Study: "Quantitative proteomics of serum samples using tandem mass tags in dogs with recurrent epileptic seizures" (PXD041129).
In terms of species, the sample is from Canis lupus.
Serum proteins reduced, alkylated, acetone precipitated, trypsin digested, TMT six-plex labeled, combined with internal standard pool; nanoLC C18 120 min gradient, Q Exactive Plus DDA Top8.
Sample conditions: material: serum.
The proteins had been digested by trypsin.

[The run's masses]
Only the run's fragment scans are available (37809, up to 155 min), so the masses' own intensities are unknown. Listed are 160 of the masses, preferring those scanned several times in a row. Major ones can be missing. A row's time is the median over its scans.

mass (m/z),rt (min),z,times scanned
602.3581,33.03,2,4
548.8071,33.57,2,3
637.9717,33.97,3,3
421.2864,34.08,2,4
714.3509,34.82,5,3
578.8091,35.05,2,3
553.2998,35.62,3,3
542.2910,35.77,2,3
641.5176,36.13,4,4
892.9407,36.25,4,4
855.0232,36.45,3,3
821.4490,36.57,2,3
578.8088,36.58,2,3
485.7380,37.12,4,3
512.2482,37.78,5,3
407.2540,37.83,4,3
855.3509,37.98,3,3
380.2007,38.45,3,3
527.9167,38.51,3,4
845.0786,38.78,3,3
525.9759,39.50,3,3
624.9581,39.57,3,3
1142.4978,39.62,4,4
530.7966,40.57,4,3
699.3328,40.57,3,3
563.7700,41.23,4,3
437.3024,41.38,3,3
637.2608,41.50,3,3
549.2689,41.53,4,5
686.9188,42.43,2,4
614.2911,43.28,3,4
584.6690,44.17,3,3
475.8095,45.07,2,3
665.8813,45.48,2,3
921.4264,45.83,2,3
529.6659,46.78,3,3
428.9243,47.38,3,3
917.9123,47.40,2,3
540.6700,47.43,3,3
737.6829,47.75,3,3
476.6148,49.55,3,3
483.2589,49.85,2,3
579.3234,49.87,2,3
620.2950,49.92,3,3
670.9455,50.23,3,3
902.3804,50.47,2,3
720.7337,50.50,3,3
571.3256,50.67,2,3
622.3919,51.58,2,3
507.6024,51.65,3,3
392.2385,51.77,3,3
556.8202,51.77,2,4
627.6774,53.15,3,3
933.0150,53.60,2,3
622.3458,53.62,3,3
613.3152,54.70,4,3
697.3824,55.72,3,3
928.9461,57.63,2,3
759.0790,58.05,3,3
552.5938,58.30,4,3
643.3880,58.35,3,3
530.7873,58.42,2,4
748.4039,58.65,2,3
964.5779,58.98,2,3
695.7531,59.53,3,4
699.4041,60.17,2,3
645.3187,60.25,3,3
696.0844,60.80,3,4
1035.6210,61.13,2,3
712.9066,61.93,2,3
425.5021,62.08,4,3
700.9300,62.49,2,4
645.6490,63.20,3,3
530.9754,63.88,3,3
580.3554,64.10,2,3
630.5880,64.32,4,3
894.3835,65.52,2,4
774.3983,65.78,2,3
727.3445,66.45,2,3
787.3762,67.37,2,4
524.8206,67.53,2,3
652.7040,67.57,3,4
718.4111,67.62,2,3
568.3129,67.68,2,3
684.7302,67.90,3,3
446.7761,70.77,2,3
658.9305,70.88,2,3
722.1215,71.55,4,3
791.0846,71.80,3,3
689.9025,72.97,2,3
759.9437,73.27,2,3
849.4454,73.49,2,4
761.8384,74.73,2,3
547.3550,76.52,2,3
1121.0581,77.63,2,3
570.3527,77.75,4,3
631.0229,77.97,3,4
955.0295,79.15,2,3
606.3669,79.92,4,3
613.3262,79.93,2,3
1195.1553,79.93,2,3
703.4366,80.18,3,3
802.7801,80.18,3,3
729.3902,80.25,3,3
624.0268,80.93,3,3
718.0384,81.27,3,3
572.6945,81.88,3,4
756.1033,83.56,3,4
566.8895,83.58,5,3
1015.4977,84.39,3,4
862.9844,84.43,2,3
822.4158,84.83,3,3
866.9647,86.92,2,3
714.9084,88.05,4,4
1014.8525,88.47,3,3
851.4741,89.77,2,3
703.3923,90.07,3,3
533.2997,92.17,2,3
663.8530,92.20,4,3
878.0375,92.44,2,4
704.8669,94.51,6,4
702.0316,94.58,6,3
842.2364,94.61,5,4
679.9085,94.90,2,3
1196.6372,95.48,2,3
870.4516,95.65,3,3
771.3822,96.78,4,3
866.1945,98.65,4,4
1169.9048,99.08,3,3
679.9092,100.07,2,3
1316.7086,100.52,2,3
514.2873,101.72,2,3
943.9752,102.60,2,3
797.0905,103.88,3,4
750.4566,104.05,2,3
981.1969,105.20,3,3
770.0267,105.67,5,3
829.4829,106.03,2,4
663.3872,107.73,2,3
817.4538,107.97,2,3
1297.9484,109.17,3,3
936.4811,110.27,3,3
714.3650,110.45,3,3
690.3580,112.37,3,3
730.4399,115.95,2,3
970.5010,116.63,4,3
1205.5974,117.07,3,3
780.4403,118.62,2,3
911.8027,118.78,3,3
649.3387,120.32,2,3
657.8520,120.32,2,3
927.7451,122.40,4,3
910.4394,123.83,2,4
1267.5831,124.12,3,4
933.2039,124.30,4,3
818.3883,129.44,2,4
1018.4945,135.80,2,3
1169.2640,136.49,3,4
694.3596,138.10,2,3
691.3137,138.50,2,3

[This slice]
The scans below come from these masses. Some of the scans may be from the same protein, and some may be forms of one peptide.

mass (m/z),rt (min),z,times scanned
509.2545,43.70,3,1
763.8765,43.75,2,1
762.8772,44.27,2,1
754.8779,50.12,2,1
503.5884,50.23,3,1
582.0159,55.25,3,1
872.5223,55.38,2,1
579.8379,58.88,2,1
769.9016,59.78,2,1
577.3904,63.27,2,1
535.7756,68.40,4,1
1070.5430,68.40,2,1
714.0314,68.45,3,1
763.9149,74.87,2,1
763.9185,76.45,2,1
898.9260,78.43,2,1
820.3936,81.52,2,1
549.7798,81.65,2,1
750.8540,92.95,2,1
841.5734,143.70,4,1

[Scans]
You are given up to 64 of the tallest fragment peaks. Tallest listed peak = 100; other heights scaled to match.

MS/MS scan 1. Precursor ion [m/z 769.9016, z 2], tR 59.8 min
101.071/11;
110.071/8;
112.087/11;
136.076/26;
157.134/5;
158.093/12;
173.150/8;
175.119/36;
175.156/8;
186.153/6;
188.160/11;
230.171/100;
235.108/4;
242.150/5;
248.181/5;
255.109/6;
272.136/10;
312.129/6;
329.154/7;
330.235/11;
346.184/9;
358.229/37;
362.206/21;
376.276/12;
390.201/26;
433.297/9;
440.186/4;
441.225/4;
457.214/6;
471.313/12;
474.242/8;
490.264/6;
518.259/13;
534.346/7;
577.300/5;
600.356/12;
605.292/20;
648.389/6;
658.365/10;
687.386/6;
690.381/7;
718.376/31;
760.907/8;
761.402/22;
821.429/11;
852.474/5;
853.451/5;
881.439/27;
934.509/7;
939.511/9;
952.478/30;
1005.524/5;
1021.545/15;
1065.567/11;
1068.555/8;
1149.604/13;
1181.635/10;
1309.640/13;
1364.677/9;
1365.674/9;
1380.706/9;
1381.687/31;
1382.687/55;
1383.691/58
Marked peaks:
230.171: tag ion
175.119: y1
718.376: b4
952.478: b6
881.439: b5
390.201: b1
136.076: Imm-Y
362.206: a1
605.292: b3
1021.545: y9
1149.604: y10
518.259: b2
158.093: y1-17
1065.567: b7
101.071: Imm-Q
821.429: y7
112.087: Imm-R-17
658.365: y6
272.136: y2-17
1365.674: b10 M+1
346.184: y3
1364.677: b10
474.242: y4
934.509: y8
329.154: y3-17
690.381: a4
490.264: a2
457.214: y4-17
242.150: int. LQ
577.300: a3
235.108: int. YA
Assignment: (+229.16)-C(+57.02)QSLYALQGNR
P(correct): 99%
Apparently also in the isolation window: (+229.16)-QIESGFNTGK(+229.16) [z=2] - y1 376.276, y2 433.297, b2 471.313, y3 534.346, b3 600.356, y4 648.389, b4 687.386, y6 852.474, y7 939.511, b7 1005.524, y8 1068.555, y9 1181.635

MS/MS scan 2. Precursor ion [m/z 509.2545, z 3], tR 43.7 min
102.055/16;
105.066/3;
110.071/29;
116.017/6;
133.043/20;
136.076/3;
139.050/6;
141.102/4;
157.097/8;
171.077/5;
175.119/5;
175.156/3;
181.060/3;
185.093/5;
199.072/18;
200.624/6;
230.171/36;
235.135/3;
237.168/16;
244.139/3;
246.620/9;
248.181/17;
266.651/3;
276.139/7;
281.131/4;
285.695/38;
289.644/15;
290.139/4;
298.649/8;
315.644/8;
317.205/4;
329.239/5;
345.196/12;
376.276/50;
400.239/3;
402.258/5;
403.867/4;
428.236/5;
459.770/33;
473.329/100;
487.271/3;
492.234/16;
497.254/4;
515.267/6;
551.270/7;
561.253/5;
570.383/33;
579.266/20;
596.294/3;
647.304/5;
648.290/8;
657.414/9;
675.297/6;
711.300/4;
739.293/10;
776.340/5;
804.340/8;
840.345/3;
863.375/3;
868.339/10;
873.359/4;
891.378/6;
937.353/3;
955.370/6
Marked peaks:
473.329: y2
376.276: y1
285.695: y3^2+
230.171: tag ion
570.383: y3
133.043: Imm-C(cam)
579.266: b3
102.055: Imm-E
237.168: y2^2+
492.234: b2
345.196: b1
739.293: b4
868.339: b5
657.414: y4
804.340: b5-64
157.097: int. SP-28
551.270: a3
515.267: b3-64
891.378: b6-64
675.297: b4-64
955.370: b6
561.253: b3-18
428.236: b2-64
185.093: int. SP
711.300: a4
317.205: a1
937.353: b6-18
840.345: a5
Assignment: (+229.16)-DM(+15.99)SC(+57.02)ESPPK(+229.16) isolated at M+1
P(correct): 99%

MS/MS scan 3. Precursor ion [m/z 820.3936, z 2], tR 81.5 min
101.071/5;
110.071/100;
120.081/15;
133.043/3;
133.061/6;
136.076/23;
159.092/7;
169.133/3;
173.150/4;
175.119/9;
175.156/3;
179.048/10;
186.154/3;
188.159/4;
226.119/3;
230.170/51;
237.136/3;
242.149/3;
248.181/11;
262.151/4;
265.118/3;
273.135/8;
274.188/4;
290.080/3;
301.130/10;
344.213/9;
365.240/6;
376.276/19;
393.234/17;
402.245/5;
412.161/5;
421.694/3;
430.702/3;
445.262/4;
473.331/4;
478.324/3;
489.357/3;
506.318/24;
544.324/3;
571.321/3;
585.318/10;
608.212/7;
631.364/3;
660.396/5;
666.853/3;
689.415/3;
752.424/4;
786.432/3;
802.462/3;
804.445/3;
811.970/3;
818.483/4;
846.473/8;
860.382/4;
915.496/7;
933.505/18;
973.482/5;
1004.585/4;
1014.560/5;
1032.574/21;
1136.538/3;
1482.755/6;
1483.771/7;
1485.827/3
Marked peaks:
110.071: Imm-H
230.170: tag ion
506.318: b2
136.076: Imm-Y
1032.574: b7
933.505: b6
393.234: b1
179.048: y1
585.318: b8^2+
301.130: int. HY
273.135: int. HY-28
846.473: b5
915.496: b6-18
608.212: y4
159.092: Imm-W
365.240: a1
660.396: b4
1014.560: b7-18
818.483: a5
1004.585: a7
290.080: y2-18
133.043: Imm-C(cam)
478.324: a2
237.136: int. VH
666.853: b9^2+
Assignment: (+229.16)-YLPGWSVHYEC(+57.02)
P(correct): 99%

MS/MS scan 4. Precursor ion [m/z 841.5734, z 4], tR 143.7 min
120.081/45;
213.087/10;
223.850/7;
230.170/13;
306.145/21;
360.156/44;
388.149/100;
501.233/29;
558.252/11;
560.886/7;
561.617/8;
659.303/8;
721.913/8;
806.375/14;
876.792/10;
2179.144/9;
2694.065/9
Marked peaks: none
Assignment: unassigned

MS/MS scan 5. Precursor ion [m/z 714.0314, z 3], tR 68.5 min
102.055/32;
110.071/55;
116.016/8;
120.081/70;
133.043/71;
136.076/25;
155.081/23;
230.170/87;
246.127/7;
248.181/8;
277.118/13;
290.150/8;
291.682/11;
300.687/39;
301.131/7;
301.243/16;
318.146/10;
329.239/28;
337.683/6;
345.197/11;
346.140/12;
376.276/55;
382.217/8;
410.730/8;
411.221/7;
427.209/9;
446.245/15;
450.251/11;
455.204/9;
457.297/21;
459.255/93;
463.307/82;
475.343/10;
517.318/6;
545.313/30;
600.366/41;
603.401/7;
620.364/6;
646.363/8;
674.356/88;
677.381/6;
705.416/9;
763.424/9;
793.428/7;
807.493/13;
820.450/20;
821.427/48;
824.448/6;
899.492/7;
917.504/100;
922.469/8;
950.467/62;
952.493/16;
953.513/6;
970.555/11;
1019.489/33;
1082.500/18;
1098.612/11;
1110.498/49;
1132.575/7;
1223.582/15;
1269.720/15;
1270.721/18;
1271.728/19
Marked peaks:
917.504: y6
459.255: y6^2+
674.356: b4
230.170: tag ion
463.307: y2
133.043: Imm-C(cam)
120.081: Imm-F
950.467: b6
376.276: y1
110.071: Imm-H
1110.498: b7
821.427: b5
600.366: y3
300.687: y3^2+
102.055: Imm-E
545.313: b3
136.076: Imm-Y
155.081: int. PG
820.450: y5
1082.500: a7
446.245: b2
1223.582: b8
277.118: int. EF
345.197: b1
291.682: y3-18^2+
450.251: y6-18^2+
318.146: int. PGY
763.424: y4
455.204: int. PGYH
382.217: y4^2+
922.469: a6
646.363: a4
410.730: y5^2+
899.492: y6-18
301.131: int. YH
793.428: a5
517.318: a3
Assignment: (+229.16)-DTVEFEC(+57.02)IPGYHSK(+229.16)
P(correct): 99%
Apparently also in the isolation window: (+229.16)-VQYGFQVK(+229.16) [z=2] - b2 457.297, y2 475.343, y3 603.401, b3 620.364, b4 677.381, y5 807.493, b5 824.448, y6 970.555, y7 1098.612

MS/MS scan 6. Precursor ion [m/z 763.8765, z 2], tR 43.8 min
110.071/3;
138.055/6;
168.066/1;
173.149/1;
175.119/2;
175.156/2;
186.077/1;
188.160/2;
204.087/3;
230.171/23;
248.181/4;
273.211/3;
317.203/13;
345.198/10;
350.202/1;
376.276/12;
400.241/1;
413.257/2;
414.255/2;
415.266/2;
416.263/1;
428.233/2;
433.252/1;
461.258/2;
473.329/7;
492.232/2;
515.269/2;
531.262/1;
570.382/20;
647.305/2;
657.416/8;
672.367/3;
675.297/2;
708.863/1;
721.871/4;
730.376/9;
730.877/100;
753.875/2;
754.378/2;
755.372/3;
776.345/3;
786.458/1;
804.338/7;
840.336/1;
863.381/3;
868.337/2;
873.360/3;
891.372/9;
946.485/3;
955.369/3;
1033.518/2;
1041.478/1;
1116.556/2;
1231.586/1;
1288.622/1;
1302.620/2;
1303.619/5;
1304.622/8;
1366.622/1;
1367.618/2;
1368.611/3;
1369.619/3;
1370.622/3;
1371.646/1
Marked peaks:
730.877: precursor-64^2+
230.171: tag ion
570.382: y3
317.203: a1
376.276: y1
345.198: b1
891.372: b6-64
657.416: y4
473.329: y2
804.338: b5-64
955.369: b6
946.485: y6
868.337: b5
675.297: b4-64
1116.556: y8-64
754.378: precursor-18^2+ M+1
515.269: b3-64
753.875: precursor-18^2+
428.233: b2-64
1033.518: y7
492.232: b2
786.458: y5
Assignment: (+229.16)-DM(+15.99)SC(+57.02)ESPPK(+229.16) isolated at M+2
P(correct): 99%

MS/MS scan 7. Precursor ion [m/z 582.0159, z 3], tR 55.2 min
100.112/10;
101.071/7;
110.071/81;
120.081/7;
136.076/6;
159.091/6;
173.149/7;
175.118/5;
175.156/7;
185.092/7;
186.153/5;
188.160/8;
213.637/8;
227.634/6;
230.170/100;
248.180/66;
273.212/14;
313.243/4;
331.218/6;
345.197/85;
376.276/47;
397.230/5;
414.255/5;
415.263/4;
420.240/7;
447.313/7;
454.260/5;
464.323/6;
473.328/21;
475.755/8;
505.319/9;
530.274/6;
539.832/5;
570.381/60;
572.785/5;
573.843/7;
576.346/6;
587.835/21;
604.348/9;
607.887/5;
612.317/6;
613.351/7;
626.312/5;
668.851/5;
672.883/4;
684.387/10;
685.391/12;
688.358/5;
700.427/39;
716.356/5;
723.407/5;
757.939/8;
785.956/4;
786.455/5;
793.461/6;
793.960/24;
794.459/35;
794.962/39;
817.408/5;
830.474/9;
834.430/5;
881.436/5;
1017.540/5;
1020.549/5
Marked peaks:
230.170: tag ion
345.197: b1
570.381: y3
376.276: y1
700.427: y8^2+
587.835: b6^2+
473.328: y2
101.071: Imm-Q
530.274: b3
464.323: y4^2+
159.091: Imm-W
576.346: precursor-17^3+
716.356: b4
817.408: b5
607.887: y6^2+
688.358: a4
Assignment: (+229.16)-N(+0.98)GQWTK(+229.16)PPK(+229.16)
P(correct): 99%

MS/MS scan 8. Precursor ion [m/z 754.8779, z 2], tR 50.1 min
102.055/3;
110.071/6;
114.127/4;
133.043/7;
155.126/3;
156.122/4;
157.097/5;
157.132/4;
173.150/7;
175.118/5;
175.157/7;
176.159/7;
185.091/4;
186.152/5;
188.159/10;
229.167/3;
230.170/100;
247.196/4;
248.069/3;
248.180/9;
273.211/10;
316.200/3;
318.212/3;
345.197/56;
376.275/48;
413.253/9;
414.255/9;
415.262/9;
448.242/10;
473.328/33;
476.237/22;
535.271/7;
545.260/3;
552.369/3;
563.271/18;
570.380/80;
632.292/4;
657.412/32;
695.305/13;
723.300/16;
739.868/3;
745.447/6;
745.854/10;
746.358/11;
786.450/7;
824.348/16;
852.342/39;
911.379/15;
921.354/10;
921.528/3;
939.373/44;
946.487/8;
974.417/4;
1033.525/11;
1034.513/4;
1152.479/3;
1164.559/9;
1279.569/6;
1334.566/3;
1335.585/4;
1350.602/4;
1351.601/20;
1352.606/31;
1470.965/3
Marked peaks:
230.170: tag ion
570.380: y3
345.197: b1
376.275: y1
939.373: b6
852.342: b5
473.328: y2
657.412: y4
476.237: b2
563.271: b3
723.300: b4
824.348: a5
911.379: a6
695.305: a4
1033.525: y7
746.358: precursor-17^2+
921.354: b6-18
448.242: a2
1164.559: y8
946.487: y6
133.043: Imm-C(cam)
535.271: a3
786.450: y5
157.097: int. SP-28
185.091: int. SP
545.260: b3-18
102.055: Imm-E
248.069: int. SC(+57.02)
552.369: y3-18
Assignment: (+229.16)-DMSC(+57.02)ESPPK(+229.16)
P(correct): 99%

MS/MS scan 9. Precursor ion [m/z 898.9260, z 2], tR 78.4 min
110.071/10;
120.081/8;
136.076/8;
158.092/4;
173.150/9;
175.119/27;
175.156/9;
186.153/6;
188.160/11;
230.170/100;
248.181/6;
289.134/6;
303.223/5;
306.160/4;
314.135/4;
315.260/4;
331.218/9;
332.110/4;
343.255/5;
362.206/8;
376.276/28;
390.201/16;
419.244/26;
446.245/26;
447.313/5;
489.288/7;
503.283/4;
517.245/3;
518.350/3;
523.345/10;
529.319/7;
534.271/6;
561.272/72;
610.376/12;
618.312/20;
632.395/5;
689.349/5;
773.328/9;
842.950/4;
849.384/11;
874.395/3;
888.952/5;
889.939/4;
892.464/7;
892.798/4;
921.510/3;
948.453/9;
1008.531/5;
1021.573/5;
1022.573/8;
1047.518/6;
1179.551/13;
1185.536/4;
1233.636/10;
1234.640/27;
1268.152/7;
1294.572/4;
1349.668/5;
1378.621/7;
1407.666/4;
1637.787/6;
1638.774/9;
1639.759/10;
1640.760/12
Marked peaks:
230.170: tag ion
175.119: y1
419.244: y3
618.312: b3
390.201: b1
1179.551: y10
849.384: b5
948.453: b6
362.206: a1
1378.621: b10
289.134: y2-17
1047.518: b7
534.271: y4
689.349: b4
158.092: y1-17
332.110: int. SED
503.283: b2
1294.572: y11
1407.666: y12
306.160: y2
517.245: y4-17
Assignment: (+229.16)-C(+57.02)LDAC(+57.02)VVSEDIMR
P(correct): 90%
Apparently also in the isolation window: (+229.16)-TDDPDTFYSFK(+229.16) [z=2] - y1 376.276, b2 446.245, y2 523.345, b3 561.272, y3 610.376, b6 874.395, y8 1233.636

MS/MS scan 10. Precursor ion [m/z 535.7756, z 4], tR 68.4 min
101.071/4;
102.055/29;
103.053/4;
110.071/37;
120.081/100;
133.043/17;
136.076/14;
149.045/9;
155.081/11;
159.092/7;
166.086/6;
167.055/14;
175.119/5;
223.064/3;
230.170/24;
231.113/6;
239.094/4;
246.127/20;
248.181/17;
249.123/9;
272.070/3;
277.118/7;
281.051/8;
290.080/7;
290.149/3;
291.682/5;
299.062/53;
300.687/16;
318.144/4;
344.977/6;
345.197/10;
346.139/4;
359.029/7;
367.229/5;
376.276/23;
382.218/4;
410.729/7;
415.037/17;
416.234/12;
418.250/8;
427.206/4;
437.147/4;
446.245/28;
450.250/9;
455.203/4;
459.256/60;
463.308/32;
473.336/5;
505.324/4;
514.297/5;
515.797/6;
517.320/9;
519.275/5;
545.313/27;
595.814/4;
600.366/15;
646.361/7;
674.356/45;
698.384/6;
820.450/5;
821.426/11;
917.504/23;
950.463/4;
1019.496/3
Same neutral mass as scan 5, at another charge and at about the same time. The peaks in common include that scan's y2, y3, y3^2+, y4^2+, y5, y5^2+, y6 and y6^2+.
Marked peaks:
120.081: Imm-F
459.256: y6^2+
674.356: b4
110.071: Imm-H
463.308: y2
102.055: Imm-E
446.245: b2
545.313: b3
230.170: tag ion
376.276: y1
917.504: y6
133.043: Imm-C(cam)
300.687: y3^2+
600.366: y3
136.076: Imm-Y
155.081: int. PG
821.426: b5
345.197: b1
450.250: y6-18^2+
517.320: a3
249.123: int. EF-28
418.250: a2
277.118: int. EF
646.361: a4
290.080: int. EC(+57.02)
410.729: y5^2+
515.797: y7^2+
291.682: y3-18^2+
820.450: y5
950.463: b6
318.144: int. PGY
382.218: y4^2+
437.147: int. FEC(+57.02)
455.203: int. PGYH
595.814: y8^2+
272.070: int. EC(+57.02)-18
Assignment: (+229.16)-DTVEFEC(+57.02)IPGYHSK(+229.16)
P(correct): 99%

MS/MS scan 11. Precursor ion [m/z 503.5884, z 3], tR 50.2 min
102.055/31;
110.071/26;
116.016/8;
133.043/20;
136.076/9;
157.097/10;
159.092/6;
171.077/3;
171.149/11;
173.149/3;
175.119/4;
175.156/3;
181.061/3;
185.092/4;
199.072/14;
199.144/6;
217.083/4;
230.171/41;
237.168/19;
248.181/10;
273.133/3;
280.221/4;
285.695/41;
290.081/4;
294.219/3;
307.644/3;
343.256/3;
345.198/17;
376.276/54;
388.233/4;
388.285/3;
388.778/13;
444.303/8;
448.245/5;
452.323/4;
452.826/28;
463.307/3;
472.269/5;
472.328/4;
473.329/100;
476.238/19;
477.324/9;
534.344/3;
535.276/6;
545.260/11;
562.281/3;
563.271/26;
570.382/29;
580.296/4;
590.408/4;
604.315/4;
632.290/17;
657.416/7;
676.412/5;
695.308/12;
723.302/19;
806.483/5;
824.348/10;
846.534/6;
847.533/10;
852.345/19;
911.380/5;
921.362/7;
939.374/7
Same neutral mass as scan 8, in a different charge state and at about the same time. Shared peaks include scan 8's b3, b4, b5, b6, y1, y2, y3 and y4.
Marked peaks:
473.329: y2
376.276: y1
285.695: y3^2+
230.171: tag ion
102.055: Imm-E
570.382: y3
563.271: b3
133.043: Imm-C(cam)
852.345: b5
476.238: b2
723.302: b4
237.168: y2^2+
345.198: b1
199.072: int. ES-18
695.308: a4
545.260: b3-18
824.348: a5
157.097: int. SP-28
939.374: b6
657.416: y4
921.362: b6-18
535.276: a3
911.380: a6
448.245: a2
185.092: int. SP
217.083: int. ES
290.081: int. C(+57.02)E
Assignment: (+229.16)-DMSC(+57.02)ESPPK(+229.16)
P(correct): 99%

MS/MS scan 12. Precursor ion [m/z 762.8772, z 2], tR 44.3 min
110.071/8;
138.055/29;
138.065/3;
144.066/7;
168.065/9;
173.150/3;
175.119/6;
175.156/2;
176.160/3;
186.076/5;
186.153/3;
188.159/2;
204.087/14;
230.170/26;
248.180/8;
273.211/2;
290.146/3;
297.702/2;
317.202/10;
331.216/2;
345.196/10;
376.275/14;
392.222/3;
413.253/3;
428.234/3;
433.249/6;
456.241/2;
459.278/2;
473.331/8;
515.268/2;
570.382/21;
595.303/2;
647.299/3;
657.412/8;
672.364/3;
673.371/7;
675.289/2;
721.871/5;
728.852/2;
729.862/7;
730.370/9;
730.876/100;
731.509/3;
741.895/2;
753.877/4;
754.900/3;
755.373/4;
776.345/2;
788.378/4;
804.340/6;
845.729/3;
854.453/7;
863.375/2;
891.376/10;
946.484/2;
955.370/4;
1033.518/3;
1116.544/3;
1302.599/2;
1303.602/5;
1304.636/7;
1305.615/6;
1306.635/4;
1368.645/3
Relative to scan 11, the neutral mass is about 16.00 Da heavier. Shared peaks include scan 11's b1, y1, y2, y3 and y4. Shifted by that mass: scan 11's b6 to 955.370.
Marked peaks:
730.876: precursor-64^2+
230.170: tag ion
570.382: y3
376.275: y1
317.202: a1
345.196: b1
891.376: b6-64
657.412: y4
473.331: y2
804.340: b5-64
753.877: precursor-18^2+
955.370: b6
1033.518: y7
428.234: b2-64
946.484: y6
515.268: b3-64
Assignment: (+229.16)-DM(+15.99)SC(+57.02)ESPPK(+229.16)
P(correct): 99%

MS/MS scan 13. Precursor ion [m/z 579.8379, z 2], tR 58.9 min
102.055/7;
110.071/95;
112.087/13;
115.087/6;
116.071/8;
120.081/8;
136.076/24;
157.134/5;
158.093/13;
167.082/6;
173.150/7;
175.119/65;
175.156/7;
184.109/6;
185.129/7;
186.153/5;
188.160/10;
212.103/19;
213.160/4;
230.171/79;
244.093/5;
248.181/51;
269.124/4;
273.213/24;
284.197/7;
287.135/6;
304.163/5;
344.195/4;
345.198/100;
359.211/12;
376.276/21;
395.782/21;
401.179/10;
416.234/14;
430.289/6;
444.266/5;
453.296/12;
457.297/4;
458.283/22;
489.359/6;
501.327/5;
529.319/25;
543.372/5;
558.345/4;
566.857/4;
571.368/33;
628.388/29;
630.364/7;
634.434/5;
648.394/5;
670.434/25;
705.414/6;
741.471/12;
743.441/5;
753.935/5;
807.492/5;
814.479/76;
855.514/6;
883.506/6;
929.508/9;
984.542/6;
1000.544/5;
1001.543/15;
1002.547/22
Marked peaks:
345.198: b1
230.171: tag ion
814.479: y7
175.119: y1
628.388: b4
529.319: b3
416.234: b2
158.093: y1-17
112.087: Imm-R-17
741.471: b5
401.179: y3-17
284.197: int. AIV
102.055: Imm-E
287.135: y2-17
855.514: b6
304.163: y2
501.327: a3
743.441: y6
Assignment: (+229.16)-N(+0.98)AIVLNER
P(correct): 99%

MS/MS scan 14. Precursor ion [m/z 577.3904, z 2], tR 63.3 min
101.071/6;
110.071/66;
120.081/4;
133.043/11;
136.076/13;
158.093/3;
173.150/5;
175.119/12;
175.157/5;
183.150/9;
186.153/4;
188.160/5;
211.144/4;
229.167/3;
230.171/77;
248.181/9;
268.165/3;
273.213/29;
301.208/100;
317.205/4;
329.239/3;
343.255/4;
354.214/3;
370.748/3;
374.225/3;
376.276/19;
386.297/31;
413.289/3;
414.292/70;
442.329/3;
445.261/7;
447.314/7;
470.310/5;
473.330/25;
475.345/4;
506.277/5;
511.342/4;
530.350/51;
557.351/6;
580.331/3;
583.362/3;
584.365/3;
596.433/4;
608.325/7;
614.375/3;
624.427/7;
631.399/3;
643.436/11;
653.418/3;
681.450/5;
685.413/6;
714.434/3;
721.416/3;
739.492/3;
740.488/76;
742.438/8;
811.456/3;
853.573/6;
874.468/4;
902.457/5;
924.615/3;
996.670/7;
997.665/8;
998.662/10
Marked peaks:
301.208: b1
230.171: tag ion
740.488: y5
414.292: b2
530.350: y3
386.297: a2
273.213: a1
473.330: y2
376.276: y1
643.436: y4
183.150: int. IP-28
624.427: b4
853.573: y6
681.450: b5
511.342: b3
211.144: int. IP
596.433: a4
370.748: y5^2+
268.165: int. PIG
Assignment: (+229.16)-AIPIGPK(+229.16)
P(correct): 99%

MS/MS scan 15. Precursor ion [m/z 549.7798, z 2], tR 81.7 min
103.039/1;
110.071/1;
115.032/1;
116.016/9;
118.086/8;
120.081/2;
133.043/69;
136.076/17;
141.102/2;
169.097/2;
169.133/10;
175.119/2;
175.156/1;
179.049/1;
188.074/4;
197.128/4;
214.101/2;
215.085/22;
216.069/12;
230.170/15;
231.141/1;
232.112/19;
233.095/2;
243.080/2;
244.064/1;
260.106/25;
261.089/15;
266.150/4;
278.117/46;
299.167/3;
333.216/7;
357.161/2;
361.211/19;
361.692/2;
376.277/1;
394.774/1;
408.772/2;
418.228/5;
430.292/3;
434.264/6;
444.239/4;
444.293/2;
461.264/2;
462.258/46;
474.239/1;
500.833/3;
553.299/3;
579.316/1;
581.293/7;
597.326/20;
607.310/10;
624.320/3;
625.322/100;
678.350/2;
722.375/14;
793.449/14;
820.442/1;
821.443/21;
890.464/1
Marked peaks:
625.322: b3
133.043: Imm-C(cam)
278.117: y2
462.258: b2
260.106: y2-18
821.443: b5
597.326: a3
361.211: b1
136.076: Imm-Y
230.170: tag ion
793.449: a5
722.375: b4
607.310: b3-18
169.133: int. PV-28
118.086: y1
333.216: a1
434.264: a2
197.128: int. PV
357.161: int. PVC(+57.02)
474.239: y4
Assignment: (+229.16)-MTYPVC(+57.02)V
P(correct): 99%

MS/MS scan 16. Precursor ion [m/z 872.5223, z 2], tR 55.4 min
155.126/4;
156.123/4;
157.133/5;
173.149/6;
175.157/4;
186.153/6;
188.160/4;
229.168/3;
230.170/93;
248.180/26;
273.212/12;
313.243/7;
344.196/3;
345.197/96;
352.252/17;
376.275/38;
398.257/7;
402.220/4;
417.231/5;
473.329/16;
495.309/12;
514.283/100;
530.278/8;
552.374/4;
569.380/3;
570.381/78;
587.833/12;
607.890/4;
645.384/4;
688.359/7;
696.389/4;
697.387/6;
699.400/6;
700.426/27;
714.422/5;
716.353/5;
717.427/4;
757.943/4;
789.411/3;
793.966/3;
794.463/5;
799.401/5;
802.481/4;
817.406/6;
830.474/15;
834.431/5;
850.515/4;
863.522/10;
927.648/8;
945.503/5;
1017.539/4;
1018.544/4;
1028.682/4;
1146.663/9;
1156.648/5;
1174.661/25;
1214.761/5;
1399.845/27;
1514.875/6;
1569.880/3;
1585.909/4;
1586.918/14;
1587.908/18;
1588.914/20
The same neutral mass as scan 7, in a different charge state and at about the same time. Shared peaks include scan 7's b4, b5, b6^2+, y1, y2, y3, y6^2+ and y8^2+.
Marked peaks:
345.197: b1
230.170: tag ion
570.381: y3
376.275: y1
700.426: y8^2+
1399.845: y8
1174.661: b6
473.329: y2
587.833: b6^2+
863.522: precursor-18^2+
1146.663: a6
927.648: y4
530.278: b3
688.359: a4
817.406: b5
716.353: b4
799.401: b5-18
1156.648: b6-18
1214.761: y6
1028.682: y5
607.890: y6^2+
552.374: y3-18
402.220: b2
789.411: a5
Assignment: (+229.16)-N(+0.98)GQWTK(+229.16)PPK(+229.16)
P(correct): 99%

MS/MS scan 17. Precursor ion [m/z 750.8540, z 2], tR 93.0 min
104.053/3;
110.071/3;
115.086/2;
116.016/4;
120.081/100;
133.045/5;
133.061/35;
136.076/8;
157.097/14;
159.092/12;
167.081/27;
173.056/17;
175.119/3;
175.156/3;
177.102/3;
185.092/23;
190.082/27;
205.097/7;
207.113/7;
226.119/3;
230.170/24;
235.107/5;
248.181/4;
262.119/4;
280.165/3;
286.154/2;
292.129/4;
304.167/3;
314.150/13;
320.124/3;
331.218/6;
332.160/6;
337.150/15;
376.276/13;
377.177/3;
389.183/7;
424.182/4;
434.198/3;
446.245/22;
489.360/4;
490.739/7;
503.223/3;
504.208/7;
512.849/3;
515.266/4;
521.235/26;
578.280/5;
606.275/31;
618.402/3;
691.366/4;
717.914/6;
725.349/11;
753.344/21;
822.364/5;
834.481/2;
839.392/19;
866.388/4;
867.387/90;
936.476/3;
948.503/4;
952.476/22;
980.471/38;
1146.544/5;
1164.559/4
Marked peaks:
120.081: Imm-F
867.387: b5
980.471: b6
133.061: y1
606.275: b3
190.082: y2
167.081: int. PS-18
521.235: y5
230.170: tag ion
185.092: int. PS
952.476: a6
446.245: b2
753.344: b4
839.392: a5
173.056: y2-17
337.150: y3
157.097: int. PS-28
314.150: int. PSF-18
725.349: a4
389.183: int. PSFG
504.208: y5-17
205.097: int. FG
207.113: int. SF-28
331.218: b1
332.160: int. PSF
578.280: a3
133.045: Imm-C(cam)
235.107: int. SF
1146.544: b8-18
262.119: int. FN
1164.559: b8
292.129: int. SFG
424.182: y4
320.124: y3-17
503.223: y5-18
177.102: int. FG-28
Assignment: (+229.16)-TDC(+57.02)FNLPSFGN
P(correct): 99%

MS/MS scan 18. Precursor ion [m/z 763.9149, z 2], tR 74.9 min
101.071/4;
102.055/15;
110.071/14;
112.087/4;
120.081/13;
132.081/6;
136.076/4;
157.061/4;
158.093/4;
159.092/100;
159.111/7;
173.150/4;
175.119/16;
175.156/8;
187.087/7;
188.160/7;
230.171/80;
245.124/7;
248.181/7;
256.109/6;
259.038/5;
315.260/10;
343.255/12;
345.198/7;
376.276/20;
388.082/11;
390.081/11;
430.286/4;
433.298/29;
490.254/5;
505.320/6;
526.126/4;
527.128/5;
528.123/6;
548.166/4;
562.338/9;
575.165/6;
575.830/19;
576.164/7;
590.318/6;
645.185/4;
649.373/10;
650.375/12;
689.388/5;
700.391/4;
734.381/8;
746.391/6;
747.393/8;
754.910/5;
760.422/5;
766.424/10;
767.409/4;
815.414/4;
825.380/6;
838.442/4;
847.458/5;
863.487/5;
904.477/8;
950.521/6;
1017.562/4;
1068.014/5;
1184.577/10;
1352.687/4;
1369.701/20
Marked peaks:
230.171: tag ion
175.119: y1
120.081: Imm-F
343.255: b1
1184.577: y11
315.260: a1
904.477: b7
245.124: y2-17
590.318: b3
689.388: b4
847.458: b6
754.910: precursor-18^2+
760.422: b5
158.093: y1-17
112.087: Imm-R-17
430.286: b2
838.442: y8
767.409: y7
1017.562: b8
Assignment: (+229.16)-LSC(+57.02)VASGLTFSR
P(correct): 75%
Close rivals: another sequence or form, probability 25%

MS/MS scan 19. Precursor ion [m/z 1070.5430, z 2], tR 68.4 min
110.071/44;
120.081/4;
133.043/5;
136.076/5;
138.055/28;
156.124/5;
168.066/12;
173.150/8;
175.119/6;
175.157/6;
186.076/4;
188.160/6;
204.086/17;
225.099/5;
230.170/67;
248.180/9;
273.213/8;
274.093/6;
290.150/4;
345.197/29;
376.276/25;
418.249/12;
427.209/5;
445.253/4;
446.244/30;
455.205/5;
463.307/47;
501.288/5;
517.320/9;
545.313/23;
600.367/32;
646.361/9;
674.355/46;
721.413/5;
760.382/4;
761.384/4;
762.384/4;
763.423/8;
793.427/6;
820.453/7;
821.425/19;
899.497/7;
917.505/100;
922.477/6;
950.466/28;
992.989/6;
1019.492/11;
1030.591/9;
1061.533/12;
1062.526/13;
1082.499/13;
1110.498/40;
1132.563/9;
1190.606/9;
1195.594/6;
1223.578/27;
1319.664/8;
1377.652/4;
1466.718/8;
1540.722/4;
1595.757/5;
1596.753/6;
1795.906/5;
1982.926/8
Same neutral mass as scan 5, in a different charge state and at about the same time. Recurring here: scan 5's b7, b8, y1, y2, y3, y4, y5 and y6.
Marked peaks:
917.505: y6
230.170: tag ion
463.307: y2
674.355: b4
110.071: Imm-H
1110.498: b7
600.367: y3
446.244: b2
345.197: b1
950.466: b6
1223.578: b8
376.276: y1
545.313: b3
821.425: b5
1082.499: a7
418.249: a2
1061.533: precursor-18^2+
517.320: a3
646.361: a4
1190.606: y8
1030.591: y7
1466.718: y10
763.423: y4
1319.664: y9
820.453: y5
899.497: y6-18
922.477: a6
793.427: a5
1596.753: y11 M+1
1195.594: a8
225.099: int. HS
136.076: Imm-Y
1595.757: y11
133.043: Imm-C(cam)
1795.906: y13
455.205: int. PGYH
1377.652: b10
120.081: Imm-F
1540.722: b11
Assignment: (+229.16)-DTVEFEC(+57.02)IPGYHSK(+229.16)
P(correct): 99%

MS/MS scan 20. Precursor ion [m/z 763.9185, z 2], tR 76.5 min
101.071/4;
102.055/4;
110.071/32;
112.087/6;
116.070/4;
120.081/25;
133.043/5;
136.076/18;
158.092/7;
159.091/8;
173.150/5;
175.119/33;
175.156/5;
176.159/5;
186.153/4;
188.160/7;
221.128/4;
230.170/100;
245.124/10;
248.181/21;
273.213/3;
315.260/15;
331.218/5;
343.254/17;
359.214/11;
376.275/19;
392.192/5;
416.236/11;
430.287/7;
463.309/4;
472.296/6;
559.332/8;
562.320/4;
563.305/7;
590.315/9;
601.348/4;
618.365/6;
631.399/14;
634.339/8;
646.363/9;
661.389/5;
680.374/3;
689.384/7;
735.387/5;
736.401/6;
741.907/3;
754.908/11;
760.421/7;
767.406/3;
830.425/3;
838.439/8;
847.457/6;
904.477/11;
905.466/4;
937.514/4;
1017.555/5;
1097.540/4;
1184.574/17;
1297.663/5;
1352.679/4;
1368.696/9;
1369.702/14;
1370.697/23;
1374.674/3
Marked peaks:
230.170: tag ion
175.119: y1
120.081: Imm-F
343.254: b1
1184.574: y11
315.260: a1
904.477: b7
754.908: precursor-18^2+
245.124: y2-17
590.315: b3
838.439: y8
689.384: b4
158.092: y1-17
760.421: b5
430.287: b2
112.087: Imm-R-17
847.457: b6
133.043: Imm-C(cam)
392.192: y3-17
661.389: a4
1017.555: b8
562.320: a3
1097.540: y10
937.514: y9
767.406: y7
680.374: y6
Assignment: (+229.16)-LSC(+57.02)VASGLTFSR
P(correct): 75%
Close rivals: another sequence or form, probability 25%

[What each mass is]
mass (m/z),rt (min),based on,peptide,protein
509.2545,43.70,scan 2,(+229.16)-DM(+15.99)SC(+57.02)ESPPK(+229.16) isolated at M+1,CFH
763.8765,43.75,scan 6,(+229.16)-DM(+15.99)SC(+57.02)ESPPK(+229.16) isolated at M+2,CFH
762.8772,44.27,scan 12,(+229.16)-DM(+15.99)SC(+57.02)ESPPK(+229.16),CFH
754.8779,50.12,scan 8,(+229.16)-DMSC(+57.02)ESPPK(+229.16),CFH
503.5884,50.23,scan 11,(+229.16)-DMSC(+57.02)ESPPK(+229.16),CFH
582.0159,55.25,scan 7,(+229.16)-N(+0.98)GQWTK(+229.16)PPK(+229.16),CFH
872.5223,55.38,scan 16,(+229.16)-N(+0.98)GQWTK(+229.16)PPK(+229.16),CFH
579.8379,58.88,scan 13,(+229.16)-N(+0.98)AIVLNER,CFH
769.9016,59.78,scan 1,(+229.16)-C(+57.02)QSLYALQGNR,CFH
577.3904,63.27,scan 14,(+229.16)-AIPIGPK(+229.16),CFH
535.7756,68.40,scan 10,(+229.16)-DTVEFEC(+57.02)IPGYHSK(+229.16),CFH
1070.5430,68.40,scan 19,(+229.16)-DTVEFEC(+57.02)IPGYHSK(+229.16),CFH
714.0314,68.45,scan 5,(+229.16)-DTVEFEC(+57.02)IPGYHSK(+229.16),CFH
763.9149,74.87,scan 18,(+229.16)-LSC(+57.02)VASGLTFSR (uncertain),-
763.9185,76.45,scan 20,(+229.16)-LSC(+57.02)VASGLTFSR (uncertain),-
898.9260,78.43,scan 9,(+229.16)-C(+57.02)LDAC(+57.02)VVSEDIMR,CFH
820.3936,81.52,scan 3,(+229.16)-YLPGWSVHYEC(+57.02),CFH
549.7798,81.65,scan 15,(+229.16)-MTYPVC(+57.02)V,CFH
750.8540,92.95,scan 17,(+229.16)-TDC(+57.02)FNLPSFGN,CFH
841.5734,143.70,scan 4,unknown,-

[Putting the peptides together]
- Scans 1, 2, 3, 5, 6, 7, 8, 9, 10, 11, 12, 13, 14, 15, 16, 17 and 19: 10 peptides of Complement factor H (CFH, A0A8C0S2A6). These scans cover residues 992-1009, 1050-1058, 1061-1068, 1071-1081, 1142-1152, 1158-1179, 1199-1212 and 1227-1233 of its 1233 residues.